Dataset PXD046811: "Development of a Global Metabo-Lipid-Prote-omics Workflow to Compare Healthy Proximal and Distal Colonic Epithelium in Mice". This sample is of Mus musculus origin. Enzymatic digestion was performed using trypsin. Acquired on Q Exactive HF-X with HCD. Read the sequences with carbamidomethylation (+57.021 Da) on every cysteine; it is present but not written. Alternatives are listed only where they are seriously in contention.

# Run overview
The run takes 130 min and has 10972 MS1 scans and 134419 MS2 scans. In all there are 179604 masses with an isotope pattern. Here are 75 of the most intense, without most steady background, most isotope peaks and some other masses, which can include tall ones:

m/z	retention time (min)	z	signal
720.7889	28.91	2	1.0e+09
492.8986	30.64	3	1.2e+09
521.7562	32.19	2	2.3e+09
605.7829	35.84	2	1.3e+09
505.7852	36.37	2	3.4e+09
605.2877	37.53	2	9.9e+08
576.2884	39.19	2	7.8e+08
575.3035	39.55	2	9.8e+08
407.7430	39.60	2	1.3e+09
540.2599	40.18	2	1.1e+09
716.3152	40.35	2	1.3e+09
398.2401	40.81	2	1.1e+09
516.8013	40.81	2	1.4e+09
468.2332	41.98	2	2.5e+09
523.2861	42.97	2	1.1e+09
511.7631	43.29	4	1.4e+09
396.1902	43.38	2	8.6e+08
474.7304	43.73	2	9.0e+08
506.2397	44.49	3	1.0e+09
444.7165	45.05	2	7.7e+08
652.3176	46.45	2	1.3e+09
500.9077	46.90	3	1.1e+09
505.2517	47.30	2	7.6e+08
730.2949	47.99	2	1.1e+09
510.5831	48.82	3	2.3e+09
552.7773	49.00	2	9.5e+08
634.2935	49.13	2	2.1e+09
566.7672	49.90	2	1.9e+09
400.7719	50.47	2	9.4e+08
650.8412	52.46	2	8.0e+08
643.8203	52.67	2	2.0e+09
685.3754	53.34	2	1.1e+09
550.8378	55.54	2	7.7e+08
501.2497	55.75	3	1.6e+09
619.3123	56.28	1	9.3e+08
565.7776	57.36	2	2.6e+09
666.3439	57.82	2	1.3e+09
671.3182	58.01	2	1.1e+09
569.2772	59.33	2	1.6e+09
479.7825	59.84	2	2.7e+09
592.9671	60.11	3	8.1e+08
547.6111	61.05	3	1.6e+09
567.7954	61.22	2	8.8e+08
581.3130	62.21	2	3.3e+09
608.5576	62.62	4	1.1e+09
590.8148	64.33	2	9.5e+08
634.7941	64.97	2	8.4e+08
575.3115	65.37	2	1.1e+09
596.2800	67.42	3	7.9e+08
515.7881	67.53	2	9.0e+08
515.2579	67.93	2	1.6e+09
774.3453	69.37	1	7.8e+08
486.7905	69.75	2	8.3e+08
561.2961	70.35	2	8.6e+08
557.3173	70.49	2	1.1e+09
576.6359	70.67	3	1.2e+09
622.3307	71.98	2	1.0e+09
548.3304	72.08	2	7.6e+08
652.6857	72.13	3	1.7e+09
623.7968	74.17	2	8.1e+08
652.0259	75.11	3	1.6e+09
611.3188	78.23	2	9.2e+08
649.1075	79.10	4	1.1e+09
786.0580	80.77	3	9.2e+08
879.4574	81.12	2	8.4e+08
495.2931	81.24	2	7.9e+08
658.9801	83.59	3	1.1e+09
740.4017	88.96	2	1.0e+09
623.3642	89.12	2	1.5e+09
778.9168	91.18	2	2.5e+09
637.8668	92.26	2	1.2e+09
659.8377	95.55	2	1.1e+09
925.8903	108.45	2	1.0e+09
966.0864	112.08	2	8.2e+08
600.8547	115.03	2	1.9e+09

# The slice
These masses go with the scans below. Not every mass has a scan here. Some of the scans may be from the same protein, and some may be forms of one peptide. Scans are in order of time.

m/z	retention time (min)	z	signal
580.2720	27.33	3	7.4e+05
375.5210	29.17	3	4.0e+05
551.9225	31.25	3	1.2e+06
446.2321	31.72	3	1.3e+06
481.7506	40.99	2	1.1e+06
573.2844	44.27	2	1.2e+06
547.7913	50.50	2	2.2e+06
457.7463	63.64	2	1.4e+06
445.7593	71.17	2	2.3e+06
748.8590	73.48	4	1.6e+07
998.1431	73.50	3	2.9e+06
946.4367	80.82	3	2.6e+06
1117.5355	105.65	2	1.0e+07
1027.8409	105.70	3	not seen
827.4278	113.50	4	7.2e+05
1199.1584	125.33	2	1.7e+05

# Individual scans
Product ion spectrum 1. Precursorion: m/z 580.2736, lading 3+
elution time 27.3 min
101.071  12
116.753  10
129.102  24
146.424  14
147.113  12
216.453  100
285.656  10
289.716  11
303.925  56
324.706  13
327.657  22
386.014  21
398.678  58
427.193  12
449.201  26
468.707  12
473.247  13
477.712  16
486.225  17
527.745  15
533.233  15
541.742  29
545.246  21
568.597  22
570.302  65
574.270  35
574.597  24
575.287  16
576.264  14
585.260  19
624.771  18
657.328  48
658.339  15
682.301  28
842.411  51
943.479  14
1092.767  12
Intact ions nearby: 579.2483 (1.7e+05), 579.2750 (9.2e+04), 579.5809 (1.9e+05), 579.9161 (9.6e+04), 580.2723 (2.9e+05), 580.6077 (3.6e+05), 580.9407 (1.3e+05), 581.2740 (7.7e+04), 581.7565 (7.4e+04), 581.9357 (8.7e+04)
Best match: SRWDHNTGQSPSNPR - firm, 99%
Peaks accounted for: immonium Q (101.071) | y5^2+ (285.656) | b6^2+ (398.678) | b7^2+ (449.201) | b8-H2O^2+ (468.707) | y4 (473.247) | b8^2+ (477.712) | b9-NH3^2+ (533.233) | b9^2+ (541.742) | b4 (545.246) | y5 (570.302) | precursor-H2O^3+ (574.270) | precursor-NH3^3+ (574.597) | b10^2+ (585.260) | b11-H2O^2+ (624.771) | y6 (657.328) | b5 (682.301) | y8 (842.411)

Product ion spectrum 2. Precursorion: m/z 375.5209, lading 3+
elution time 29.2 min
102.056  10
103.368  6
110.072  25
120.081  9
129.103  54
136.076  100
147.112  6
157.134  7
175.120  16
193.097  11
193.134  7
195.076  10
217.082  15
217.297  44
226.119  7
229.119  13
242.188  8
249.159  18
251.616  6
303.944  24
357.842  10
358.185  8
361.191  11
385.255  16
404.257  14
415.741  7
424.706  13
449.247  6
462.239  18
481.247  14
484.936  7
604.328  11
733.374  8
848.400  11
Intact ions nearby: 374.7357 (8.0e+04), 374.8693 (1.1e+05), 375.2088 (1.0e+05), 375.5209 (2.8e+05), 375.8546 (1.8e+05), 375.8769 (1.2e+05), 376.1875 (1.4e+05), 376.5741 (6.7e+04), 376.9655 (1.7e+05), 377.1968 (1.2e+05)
Best match: YLDEAEKEK - firm, 99%
Peaks accounted for: immonium E (102.056) | y1-H2O (129.103) | immonium Y (136.076) | y1 (147.112) | a2 (249.159) | y6-H2O^2+ (358.185) | y3 (404.257) | y7^2+ (424.706) | y8^2+ (481.247) | y5 (604.328) | y6 (733.374) | y7 (848.400)

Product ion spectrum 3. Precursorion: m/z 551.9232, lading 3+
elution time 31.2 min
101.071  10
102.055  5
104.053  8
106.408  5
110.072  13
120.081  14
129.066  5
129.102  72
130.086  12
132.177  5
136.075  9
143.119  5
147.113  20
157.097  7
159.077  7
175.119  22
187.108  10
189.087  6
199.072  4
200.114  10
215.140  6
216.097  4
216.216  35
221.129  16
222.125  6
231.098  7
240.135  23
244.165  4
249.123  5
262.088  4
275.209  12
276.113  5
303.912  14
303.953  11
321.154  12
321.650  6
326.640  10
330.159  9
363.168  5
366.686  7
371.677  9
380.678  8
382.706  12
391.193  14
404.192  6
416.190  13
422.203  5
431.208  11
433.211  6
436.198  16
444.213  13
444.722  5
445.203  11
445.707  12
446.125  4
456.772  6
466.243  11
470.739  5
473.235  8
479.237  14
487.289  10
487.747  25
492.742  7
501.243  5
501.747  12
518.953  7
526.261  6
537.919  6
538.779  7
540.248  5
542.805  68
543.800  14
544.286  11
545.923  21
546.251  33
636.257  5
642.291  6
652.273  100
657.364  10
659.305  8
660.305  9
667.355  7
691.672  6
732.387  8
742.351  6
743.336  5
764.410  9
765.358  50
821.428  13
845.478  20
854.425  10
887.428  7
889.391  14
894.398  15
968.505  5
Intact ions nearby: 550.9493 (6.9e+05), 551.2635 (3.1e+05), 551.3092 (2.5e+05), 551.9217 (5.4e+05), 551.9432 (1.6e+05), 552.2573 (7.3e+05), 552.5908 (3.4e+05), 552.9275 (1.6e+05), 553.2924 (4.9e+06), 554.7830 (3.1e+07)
Best match: (carb)-RTDKDTEITCSER - good, 85%
Peaks accounted for: immonium E (102.055) | y1 (175.119) | b1 (200.114) | y4^2+ (276.113) | b5-H2O^2+ (321.154) | b5-NH3^2+ (321.650) | y5^2+ (326.640) | b5^2+ (330.159) | b6-H2O^2+ (371.677) | b6^2+ (380.678) | y3 (391.193) | b3 (416.190) | b7-H2O^2+ (436.198) | b7^2+ (445.203) | b7^2+ M+1 (445.707) | b8-H2O^2+ (492.742) | b8^2+ (501.747) | b4 (544.286) | precursor-H2O^3+ (545.923) | precursor-NH3^3+ (546.251) | b5-NH3 (642.291) | y5 (652.273) | b5 (659.305) | b6-H2O (742.351) | b6-NH3 (743.336) | y6 (765.358) | b7 (889.391) | y7 (894.398)

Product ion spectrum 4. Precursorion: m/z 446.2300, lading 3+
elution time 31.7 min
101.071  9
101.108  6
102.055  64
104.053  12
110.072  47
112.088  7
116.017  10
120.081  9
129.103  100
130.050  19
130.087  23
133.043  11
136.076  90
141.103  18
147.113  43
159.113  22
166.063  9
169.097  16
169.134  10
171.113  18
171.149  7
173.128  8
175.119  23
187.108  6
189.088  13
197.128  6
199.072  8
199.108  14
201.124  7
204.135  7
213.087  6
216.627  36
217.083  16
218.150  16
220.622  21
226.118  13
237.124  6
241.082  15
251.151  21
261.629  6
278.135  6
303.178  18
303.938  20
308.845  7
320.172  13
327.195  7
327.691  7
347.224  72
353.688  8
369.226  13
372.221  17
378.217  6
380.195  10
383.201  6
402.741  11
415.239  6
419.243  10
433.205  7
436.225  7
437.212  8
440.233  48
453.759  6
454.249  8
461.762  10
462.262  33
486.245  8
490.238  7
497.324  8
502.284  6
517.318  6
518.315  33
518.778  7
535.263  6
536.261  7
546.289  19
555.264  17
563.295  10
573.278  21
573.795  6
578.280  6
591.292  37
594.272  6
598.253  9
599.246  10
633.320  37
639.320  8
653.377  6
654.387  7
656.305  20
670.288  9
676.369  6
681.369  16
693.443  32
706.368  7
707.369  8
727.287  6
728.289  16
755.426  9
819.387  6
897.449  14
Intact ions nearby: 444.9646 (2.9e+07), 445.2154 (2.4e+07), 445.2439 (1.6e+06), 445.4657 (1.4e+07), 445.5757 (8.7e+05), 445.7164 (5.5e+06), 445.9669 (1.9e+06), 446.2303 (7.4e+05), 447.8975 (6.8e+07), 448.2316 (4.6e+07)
Best match: YRVVYTDHQR - firm, 99%
Peaks accounted for: immonium Q (101.071) | immonium H (110.072) | immonium R-NH3 (112.088) | immonium Y (136.076) | y1 (175.119) | y3^2+ (220.622) | y4^2+ (278.135) | y2 (303.178) | b2 (320.172) | b6-NH3^2+ (383.201) | b3 (419.243) | y3 (440.233) | b4 (518.315) | y4 (555.264) | b9-NH3^2+ (573.278) | a5 (653.377) | y5 (656.305) | b5 (681.369) | y6 (819.387) | b7 (897.449)

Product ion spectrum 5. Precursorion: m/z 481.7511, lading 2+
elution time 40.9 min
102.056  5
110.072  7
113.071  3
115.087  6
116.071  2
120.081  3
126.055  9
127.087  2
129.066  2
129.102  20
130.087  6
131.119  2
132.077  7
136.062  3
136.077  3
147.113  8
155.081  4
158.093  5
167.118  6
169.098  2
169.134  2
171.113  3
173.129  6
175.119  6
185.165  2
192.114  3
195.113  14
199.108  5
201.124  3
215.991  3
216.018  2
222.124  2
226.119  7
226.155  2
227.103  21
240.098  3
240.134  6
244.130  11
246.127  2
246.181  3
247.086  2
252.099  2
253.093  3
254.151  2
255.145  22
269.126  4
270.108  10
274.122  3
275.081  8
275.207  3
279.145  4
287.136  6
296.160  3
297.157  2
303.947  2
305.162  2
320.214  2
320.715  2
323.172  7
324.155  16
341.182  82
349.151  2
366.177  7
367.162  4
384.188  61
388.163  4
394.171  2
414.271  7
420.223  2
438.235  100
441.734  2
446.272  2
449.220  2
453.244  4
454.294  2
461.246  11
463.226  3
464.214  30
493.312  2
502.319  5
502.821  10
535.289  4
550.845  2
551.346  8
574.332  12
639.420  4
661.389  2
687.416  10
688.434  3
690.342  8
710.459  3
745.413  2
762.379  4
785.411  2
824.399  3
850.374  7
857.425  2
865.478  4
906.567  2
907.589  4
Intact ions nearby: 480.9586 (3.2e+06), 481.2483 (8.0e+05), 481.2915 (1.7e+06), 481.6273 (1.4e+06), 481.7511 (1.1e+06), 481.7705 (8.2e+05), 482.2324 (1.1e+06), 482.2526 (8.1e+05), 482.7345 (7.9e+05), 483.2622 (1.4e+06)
Best match: no reliable match

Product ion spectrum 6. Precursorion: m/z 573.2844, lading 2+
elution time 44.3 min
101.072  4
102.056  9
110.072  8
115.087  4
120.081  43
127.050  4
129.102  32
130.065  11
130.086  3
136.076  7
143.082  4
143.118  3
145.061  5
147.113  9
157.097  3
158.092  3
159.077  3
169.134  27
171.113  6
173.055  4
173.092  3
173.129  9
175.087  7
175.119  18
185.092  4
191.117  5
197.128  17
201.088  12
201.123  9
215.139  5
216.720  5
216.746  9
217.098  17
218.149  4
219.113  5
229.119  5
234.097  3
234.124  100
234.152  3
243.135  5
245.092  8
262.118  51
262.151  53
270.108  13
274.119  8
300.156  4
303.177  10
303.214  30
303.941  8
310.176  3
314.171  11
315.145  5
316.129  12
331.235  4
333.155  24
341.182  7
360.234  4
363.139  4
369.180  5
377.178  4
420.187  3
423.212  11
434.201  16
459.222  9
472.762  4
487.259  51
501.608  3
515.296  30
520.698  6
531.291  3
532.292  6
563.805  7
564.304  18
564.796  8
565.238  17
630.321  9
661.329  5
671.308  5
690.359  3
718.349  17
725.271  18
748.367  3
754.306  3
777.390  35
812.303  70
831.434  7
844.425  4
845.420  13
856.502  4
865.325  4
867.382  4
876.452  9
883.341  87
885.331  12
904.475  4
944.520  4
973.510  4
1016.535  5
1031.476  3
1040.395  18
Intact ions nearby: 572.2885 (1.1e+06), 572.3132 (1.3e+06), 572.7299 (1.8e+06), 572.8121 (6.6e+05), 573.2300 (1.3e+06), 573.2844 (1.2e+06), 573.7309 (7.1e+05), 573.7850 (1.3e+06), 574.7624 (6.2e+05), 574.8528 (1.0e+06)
Best match: GDPVFDPDKR - firm, 99%
Peaks accounted for: immonium F (120.081) | a2 (145.061) | y1-NH3 (158.092) | b2 (173.055) | y1 (175.119) | b3 (270.108) | y2 (303.214) | a4 (341.182) | b4 (369.180) | DPVF internal (459.222) | y8^2+ (487.259) | y4 (515.296) | y5 (630.321) | PVFDPD internal (671.308) | y6 (777.390) | y7 (876.452) | y8 (973.510)
Probably mixed in: NFASCMGDSR, 2+, precursor 572.73. Ions: b2 (262.118) | y2 (262.151) | b3 (333.155) | y3 (377.178) | b4 (420.187) | y4 (434.201) | y5 (565.238) | y6 (725.271) | y7 (812.303) | y8 (883.341)

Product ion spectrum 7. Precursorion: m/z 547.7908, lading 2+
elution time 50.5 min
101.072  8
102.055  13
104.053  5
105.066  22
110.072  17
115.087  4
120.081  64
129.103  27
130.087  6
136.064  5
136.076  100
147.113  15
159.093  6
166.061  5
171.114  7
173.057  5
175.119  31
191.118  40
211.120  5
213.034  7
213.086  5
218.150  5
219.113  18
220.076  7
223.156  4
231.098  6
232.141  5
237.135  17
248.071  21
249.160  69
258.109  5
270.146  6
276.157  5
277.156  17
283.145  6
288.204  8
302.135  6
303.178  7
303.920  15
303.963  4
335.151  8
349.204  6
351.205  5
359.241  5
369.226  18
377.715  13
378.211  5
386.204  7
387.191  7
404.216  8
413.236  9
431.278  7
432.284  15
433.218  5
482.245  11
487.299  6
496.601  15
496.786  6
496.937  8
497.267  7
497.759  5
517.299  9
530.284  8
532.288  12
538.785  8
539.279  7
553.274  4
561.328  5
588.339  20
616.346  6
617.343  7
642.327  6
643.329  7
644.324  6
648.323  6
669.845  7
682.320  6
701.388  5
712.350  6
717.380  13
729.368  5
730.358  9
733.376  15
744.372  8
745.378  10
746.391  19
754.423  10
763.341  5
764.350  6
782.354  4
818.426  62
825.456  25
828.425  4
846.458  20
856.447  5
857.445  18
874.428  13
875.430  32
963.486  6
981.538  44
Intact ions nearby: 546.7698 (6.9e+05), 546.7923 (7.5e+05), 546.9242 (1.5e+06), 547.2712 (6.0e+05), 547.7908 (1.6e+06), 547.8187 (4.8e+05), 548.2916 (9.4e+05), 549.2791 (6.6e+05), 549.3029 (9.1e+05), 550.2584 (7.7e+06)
Best match: LYTEALQEK - firm, 99%
Peaks accounted for: immonium Q (101.072) | immonium E (102.055) | y1-H2O (129.103) | y1-NH3 (130.087) | immonium Y (136.076) | y1 (147.113) | a2 (249.160) | y2 (276.157) | b2 (277.156) | TEA internal (302.135) | y3-H2O (386.204) | y3-NH3 (387.191) | y3 (404.216) | y8-H2O^2+ (482.245) | y4 (517.299) | precursor-H2O^2+ (538.785) | precursor-NH3^2+ (539.279) | y5 (588.339) | y6 (717.380) | y7 (818.426) | y8-H2O (963.486)

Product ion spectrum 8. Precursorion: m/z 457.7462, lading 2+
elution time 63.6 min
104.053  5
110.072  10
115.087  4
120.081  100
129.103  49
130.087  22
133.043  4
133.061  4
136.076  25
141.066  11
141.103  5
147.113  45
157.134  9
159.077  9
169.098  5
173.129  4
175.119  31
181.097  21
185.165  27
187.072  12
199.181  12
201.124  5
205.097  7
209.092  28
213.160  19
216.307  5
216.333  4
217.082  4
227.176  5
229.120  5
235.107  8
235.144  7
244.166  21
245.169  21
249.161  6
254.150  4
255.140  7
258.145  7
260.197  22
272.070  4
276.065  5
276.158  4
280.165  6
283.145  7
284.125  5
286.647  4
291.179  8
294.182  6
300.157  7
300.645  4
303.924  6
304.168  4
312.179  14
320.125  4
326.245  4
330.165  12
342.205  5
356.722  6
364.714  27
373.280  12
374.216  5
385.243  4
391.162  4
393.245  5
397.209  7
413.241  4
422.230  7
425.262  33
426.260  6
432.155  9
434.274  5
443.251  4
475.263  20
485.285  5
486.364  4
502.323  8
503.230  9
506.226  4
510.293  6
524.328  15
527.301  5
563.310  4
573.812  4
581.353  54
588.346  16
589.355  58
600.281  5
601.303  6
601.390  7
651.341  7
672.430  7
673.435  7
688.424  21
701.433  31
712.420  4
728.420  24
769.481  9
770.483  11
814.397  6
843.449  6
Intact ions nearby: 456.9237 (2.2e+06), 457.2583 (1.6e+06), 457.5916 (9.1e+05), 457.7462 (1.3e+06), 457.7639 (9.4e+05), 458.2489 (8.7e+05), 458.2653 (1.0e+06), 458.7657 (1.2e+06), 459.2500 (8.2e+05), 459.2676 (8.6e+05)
Best match: GEFGIVHR - good, 95%
Peaks accounted for: immonium H (110.072) | immonium F (120.081) | a2 (159.077) | y1 (175.119) | b2 (187.072) | y5^2+ (291.179) | y2 (312.179) | y6^2+ (364.714) | b4 (391.162) | y4 (524.328) | y5 (581.353) | y6 (728.420)
Probably mixed in: VKDCPPADLIIK, 3+, precursor 456.92. Ions: y1 (147.113) | y2 (260.197) | y3 (373.280) | y4 (486.364) | b4 (503.230) | b5 (600.281) | y5 (601.390) | y6 (672.430) | y7 (769.481)

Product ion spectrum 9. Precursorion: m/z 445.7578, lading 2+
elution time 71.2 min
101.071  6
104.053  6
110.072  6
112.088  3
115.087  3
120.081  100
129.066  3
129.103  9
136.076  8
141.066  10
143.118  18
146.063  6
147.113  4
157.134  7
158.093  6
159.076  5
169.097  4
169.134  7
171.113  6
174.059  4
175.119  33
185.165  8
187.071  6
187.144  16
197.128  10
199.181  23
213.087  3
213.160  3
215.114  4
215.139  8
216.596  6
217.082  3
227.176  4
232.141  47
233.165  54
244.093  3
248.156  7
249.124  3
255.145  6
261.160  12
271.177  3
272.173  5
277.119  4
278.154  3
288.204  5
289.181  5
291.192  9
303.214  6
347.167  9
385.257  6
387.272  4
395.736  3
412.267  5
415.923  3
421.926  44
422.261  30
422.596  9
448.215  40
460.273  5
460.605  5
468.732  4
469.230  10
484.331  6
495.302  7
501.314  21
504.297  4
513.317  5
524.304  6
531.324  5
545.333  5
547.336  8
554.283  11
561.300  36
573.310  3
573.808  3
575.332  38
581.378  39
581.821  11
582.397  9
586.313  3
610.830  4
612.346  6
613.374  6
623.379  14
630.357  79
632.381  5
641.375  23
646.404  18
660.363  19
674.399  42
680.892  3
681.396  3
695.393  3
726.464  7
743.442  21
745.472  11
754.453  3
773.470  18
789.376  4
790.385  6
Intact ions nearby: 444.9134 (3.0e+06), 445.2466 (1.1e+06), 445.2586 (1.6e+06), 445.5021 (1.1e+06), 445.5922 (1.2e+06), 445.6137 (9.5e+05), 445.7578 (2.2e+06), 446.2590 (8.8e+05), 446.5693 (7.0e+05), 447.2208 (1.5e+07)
Best match: FLQDVLR - fair, 65%; else FLAEAAIR - speculative, 5%
Peaks accounted for under the best match: immonium Q (101.071) | immonium R-NH3 (112.088) | immonium F (120.081) | y1-NH3 (158.093) | y1 (175.119) | a2 (233.165) | b2 (261.160) | y2-NH3 (271.177) | y2 (288.204) | y3 (387.272) | y5-H2O (612.346) | y5 (630.357) | y6 (743.442)
Probably mixed in: TRVFAVVITDGR, 3+, precursor 445.26. Ions: y2 (232.141) | y3 (347.167) | y4 (448.215) | b4 (504.297) | y5 (561.300) | b5 (575.332) | b6 (674.399) | b7 (773.470)

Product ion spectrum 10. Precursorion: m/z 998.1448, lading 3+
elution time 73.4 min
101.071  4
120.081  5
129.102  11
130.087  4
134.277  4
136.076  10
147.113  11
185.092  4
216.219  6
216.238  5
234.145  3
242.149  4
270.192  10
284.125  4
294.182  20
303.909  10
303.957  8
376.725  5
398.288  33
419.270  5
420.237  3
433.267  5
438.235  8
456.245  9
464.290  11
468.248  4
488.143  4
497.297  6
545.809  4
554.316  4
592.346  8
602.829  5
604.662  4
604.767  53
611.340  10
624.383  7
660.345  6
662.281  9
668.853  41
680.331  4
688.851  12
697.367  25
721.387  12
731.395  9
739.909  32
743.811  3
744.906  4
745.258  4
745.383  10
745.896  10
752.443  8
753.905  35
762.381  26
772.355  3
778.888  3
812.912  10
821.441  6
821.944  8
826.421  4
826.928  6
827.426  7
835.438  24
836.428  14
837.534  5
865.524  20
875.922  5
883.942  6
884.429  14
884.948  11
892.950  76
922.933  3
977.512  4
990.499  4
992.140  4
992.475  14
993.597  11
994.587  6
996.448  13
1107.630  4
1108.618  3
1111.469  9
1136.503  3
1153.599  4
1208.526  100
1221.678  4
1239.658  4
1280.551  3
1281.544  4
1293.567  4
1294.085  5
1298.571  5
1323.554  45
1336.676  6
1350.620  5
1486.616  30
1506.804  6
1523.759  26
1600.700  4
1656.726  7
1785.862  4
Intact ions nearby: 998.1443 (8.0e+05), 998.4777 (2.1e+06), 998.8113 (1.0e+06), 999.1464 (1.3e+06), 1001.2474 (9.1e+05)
Best match: RIKPEGAIQNNDGLYDPDCDEQGLFK - firm, 99%
Peaks accounted for: immonium Q (101.071) | immonium F (120.081) | y1-H2O (129.102) | y1-NH3 (130.087) | immonium Y (136.076) | y1 (147.113) | IQ internal (242.149) | b2 (270.192) | PEG internal (284.125) | y2 (294.182) | b7^2+ (376.725) | b3 (398.288) | b8^2+ (433.267) | y4 (464.290) | PEGAI internal (468.248) | DPDC internal (488.143) | b9^2+ (497.297) | b10-NH3^2+ (545.809) | b10^2+ (554.316) | y5 (592.346) | b11-NH3^2+ (602.829) | y10^2+ (604.767) | b11^2+ (611.340) | b5 (624.383) | b12-NH3^2+ (660.345) | y11^2+ (662.281) | b12^2+ (668.853) | b13-NH3^2+ (688.851) | b13^2+ (697.367) | y6 (721.387) | y12^2+ (743.811) | b14-H2O^2+ (744.906) | b7 (752.443) | b14^2+ (753.905) | b15-NH3^2+ (826.928) | b15-NH3^2+ M+1 (827.426) | b15^2+ (835.438) | a8 (837.534) | b8 (865.524) | b16-H2O^2+ (883.942) | b16^2+ (892.950) | precursor-H2O^3+ (992.140) | precursor-NH3^3+ (992.475) | y8 (996.448) | b10 (1107.630) | y9 (1111.469) | y10 (1208.526) | b11 (1221.678) | y11 (1323.554) | y12 (1486.616) | b14 (1506.804) | y14 (1656.726)

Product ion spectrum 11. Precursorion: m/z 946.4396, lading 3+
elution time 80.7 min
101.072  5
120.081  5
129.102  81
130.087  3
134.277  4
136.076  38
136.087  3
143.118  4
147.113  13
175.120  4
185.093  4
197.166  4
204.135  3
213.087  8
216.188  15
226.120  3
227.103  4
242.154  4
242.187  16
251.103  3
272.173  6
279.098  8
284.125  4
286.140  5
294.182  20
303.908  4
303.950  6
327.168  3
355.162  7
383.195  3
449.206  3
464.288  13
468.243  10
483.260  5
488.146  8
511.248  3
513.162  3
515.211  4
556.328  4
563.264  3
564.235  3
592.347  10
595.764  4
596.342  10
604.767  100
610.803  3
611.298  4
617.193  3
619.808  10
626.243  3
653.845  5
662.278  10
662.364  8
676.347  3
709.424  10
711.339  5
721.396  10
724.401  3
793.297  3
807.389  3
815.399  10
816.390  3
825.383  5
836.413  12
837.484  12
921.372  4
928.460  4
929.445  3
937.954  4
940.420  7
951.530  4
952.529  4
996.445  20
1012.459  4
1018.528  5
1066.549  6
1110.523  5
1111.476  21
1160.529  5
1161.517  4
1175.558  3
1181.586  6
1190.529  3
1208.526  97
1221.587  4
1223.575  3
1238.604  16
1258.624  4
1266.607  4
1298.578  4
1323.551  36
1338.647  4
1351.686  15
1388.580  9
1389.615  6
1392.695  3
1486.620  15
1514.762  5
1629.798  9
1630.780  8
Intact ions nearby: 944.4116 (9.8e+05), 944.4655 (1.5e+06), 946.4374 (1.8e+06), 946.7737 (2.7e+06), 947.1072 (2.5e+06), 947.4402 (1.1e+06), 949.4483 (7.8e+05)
Relative to scan 10, this peptide measures about 155.12 Da lighter. Recurring here: that scan's y6, y8, y9, y10, y10^2+, y11, y11^2+ and y12. Moved by the same mass, divided by the ion's charge: scan 10's b11 to 1066.549 (b10 here), b13^2+ to 619.808 (b12^2+ here), b14 to 1351.686 (b13 here), b14^2+ to 676.347 (b13^2+ here), b16^2+ to 815.399 (b15^2+ here).
Best match: IKPEGAIQNN(deam)DGLYDPDCDEQGLFK - good, 95%
Peaks accounted for: immonium Q (101.072) | immonium F (120.081) | y1-H2O (129.102) | y1-NH3 (130.087) | immonium Y (136.076) | y1 (147.113) | DP-CO internal (185.093) | y3^2+ (204.135) | DP internal (213.087) | PE internal (227.103) | b2 (242.187) | YD-CO internal (251.103) | YD internal (279.098) | PEG internal (284.125) | DGL internal (286.140) | y2 (294.182) | PEGA internal (355.162) | DGLY internal (449.206) | y4 (464.288) | PEGAI internal (468.243) | DPDC internal (488.146) | y5 (592.347) | y10-H2O^2+ (595.764) | b6 (596.342) | y10^2+ (604.767) | b12-H2O^2+ (610.803) | b12-NH3^2+ (611.298) | PDCDE internal (617.193) | b12^2+ (619.808) | y11^2+ (662.278) | b13^2+ (676.347) | b7 (709.424) | y6 (721.396) | b15^2+ (815.399) | y7 (836.413) | b8 (837.484) | precursor-H2O^3+ (940.420) | b9 (951.530) | b9 M+1 (952.529) | y8 (996.445) | b10 (1066.549) | y9 (1111.476) | b11 (1181.586) | y10-H2O (1190.529) | y10 (1208.526) | b12-NH3 (1221.587) | b12 (1238.604) | y23^2+ (1298.578) | y11 (1323.551) | b13 (1351.686) | y12 (1486.620) | b14 (1514.762) | b15 (1629.798)

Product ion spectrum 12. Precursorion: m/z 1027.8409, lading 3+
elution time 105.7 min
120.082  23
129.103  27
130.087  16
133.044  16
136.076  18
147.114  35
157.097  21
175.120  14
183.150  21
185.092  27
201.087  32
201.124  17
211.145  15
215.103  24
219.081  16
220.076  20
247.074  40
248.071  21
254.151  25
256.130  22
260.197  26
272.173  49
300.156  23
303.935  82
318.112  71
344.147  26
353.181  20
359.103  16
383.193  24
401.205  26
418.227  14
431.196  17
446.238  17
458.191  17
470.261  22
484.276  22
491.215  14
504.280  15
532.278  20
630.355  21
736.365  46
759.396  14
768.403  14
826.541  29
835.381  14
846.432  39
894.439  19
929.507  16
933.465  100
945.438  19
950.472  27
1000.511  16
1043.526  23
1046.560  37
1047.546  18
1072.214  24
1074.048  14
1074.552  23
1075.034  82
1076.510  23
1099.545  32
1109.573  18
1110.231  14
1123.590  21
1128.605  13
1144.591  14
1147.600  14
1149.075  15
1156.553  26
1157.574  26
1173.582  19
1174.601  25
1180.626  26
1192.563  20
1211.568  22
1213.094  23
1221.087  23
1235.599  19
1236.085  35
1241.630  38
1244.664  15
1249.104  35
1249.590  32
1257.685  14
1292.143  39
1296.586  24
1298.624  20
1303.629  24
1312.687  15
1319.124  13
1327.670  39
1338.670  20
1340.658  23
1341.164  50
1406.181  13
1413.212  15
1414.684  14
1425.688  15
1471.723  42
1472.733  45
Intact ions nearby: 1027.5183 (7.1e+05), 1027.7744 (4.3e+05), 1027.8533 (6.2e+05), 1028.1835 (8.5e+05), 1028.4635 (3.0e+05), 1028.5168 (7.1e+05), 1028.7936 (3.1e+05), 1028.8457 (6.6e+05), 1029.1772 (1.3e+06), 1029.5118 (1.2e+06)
Best match: SPASDTYIVFGEAKIEDLSQQAQLAAAEK at M+1 - tentative, 50%
Peaks accounted for: immonium F (120.082) | y1-H2O (129.103) | y1-NH3 (130.087) | immonium Y (136.076) | y1 (147.114) | a2 (157.097) | b2 (185.092) | b3 (256.130) | y4-NH3 (401.205) | y4 (418.227) | b5 (458.191) | b8 (835.381) | y9 (929.507) | y19^2+ (1000.511) | y20^2+ (1074.048) | y20^2+ M+1 (1074.552) | b20^2+ (1076.510) | y21^2+ (1123.590) | y11 (1144.591) | b12-H2O (1249.590) | y12 (1257.685) | y26^2+ (1413.212)

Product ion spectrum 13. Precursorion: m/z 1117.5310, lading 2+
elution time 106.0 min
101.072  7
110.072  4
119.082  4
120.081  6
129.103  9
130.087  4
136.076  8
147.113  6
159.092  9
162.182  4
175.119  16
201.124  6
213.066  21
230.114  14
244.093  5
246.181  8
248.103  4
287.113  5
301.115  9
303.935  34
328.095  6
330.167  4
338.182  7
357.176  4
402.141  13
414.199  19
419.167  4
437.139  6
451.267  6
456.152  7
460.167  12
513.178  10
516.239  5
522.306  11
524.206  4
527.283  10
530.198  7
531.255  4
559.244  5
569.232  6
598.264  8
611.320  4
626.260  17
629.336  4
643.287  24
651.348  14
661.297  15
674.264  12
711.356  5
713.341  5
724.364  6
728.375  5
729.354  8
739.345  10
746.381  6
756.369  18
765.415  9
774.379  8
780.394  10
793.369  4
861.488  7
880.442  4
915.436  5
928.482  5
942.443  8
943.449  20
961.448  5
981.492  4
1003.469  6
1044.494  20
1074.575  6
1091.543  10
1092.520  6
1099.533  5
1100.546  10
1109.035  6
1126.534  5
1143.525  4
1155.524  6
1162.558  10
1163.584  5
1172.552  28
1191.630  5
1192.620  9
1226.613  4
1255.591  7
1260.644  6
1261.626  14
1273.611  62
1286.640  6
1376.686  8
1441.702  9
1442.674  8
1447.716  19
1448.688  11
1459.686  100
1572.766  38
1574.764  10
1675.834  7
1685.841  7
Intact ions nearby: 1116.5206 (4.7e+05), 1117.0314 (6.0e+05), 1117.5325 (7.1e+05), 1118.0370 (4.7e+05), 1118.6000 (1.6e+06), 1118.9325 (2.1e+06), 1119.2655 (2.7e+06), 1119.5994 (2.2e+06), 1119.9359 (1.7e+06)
Best match: TQDDVDIADVAYYFEKDVK - firm, 99%
Peaks accounted for: immonium Q (101.072) | immonium F (120.081) | y1-H2O (129.103) | y1-NH3 (130.087) | immonium Y (136.076) | y1 (147.113) | b2 (230.114) | y2 (246.181) | b4 (460.167) | b5 (559.244) | b6 (674.264) | y12^2+ (724.364) | y6 (765.415) | y7 (928.482) | b18^2+ (1044.494) | y8 (1091.543) | precursor-NH3^2+ (1109.035) | b11 (1143.525) | y9 (1162.558) | y10 (1261.626) | y11 (1376.686) | y12 (1447.716) | y14 (1675.834)

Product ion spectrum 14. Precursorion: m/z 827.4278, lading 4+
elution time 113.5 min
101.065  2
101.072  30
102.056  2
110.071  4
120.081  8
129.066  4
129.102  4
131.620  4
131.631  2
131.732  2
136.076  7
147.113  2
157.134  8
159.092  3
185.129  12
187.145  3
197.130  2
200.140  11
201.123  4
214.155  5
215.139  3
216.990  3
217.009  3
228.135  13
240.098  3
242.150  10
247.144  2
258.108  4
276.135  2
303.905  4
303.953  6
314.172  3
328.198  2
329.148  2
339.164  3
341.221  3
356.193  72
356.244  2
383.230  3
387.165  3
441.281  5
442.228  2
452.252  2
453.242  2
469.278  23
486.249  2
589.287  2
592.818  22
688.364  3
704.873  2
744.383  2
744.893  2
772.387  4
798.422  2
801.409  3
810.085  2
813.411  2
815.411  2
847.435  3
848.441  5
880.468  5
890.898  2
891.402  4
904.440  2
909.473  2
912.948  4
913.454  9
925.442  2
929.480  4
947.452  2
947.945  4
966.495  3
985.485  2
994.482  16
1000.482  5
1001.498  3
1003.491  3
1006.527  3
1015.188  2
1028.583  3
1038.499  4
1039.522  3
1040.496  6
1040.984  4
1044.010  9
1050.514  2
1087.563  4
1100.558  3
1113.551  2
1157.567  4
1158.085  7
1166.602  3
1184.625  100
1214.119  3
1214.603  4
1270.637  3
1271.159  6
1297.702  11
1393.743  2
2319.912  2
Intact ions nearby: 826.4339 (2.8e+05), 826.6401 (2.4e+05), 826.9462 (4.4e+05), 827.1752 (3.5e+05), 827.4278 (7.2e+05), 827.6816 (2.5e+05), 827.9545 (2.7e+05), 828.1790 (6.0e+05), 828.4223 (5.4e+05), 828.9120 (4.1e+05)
Best match: EQANLFSEWLRNIDKVEVTAVNFTQEPK at M+1 - tentative, 40%
Peaks accounted for: immonium Q (101.072) | a1 (102.056) | immonium F (120.081) | y1-H2O (129.102) | y1 (147.113) | immonium W (159.092) | b2-H2O (240.098) | b2 (258.108) | b3 (329.148) | b13^2+ (801.409) | y16^2+ (909.473) | y17^2+ (966.495) | b22-NH3^2+ (1270.637)

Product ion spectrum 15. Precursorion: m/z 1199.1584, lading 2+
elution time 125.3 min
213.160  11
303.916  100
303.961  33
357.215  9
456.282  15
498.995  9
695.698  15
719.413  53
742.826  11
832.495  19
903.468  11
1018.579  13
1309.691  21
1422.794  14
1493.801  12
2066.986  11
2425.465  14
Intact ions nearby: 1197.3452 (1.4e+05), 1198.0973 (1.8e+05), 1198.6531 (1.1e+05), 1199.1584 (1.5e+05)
Best match: VIATYQNIALYQWLPSFLQK at M+1 - good, 90%
Peaks accounted for: b2 (213.160) | y6 (719.413) | y7 (832.495) | y8 (1018.579) | y10 (1309.691) | y11 (1422.794) | y12 (1493.801)

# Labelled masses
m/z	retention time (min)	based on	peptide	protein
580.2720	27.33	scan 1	SRWDHNTGQSPSNPR	Duox2
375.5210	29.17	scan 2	YLDEAEKEK	Hmg20b
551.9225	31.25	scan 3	(carb)-RTDKDTEITCSER	Epcam
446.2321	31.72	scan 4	YRVVYTDHQR	Cdx2 (or a close relative)
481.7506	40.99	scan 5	unlabelled	-
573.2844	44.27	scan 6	GDPVFDPDKR	Duox2
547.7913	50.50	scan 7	LYTEALQEK	Duox2
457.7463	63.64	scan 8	GEFGIVHR	Ttn
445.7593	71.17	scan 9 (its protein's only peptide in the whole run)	FLQDVLR (uncertain)	Zdbf2, if the peptide is right (rests on one peptide)
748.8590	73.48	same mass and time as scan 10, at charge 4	RIKPEGAIQNNDGLYDPDCDEQGLFK	Epcam
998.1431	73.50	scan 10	RIKPEGAIQNNDGLYDPDCDEQGLFK	Epcam
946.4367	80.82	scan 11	IKPEGAIQNN(deam)DGLYDPDCDEQGLFK	Epcam
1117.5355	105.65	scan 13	TQDDVDIADVAYYFEKDVK	Epcam
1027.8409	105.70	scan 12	SPASDTYIVFGEAKIEDLSQQAQLAAAEK at M+1 (only a guess)	Naca, if the peptide is right
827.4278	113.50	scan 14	EQANLFSEWLRNIDKVEVTAVNFTQEPK at M+1 (only a guess)	Ttn, if the peptide is right
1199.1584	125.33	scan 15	VIATYQNIALYQWLPSFLQK at M+1	Duox2

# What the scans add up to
- Scans 1, 6, 7 and 15: 4 peptides of NAD(P)H oxidase (H2O2-forming) (Duox2, A0A494BAW1). These scans cover residues 136-145, 155-169, 289-308 and 1007-1015 of its 1545 residues.
- Scans 3, 10, 11 and 13: 4 peptides of Epithelial cell adhesion molecule (Epcam, Q99JW5). These scans cover residues 81-106, 126-138 and 203-221 of its 315 residues.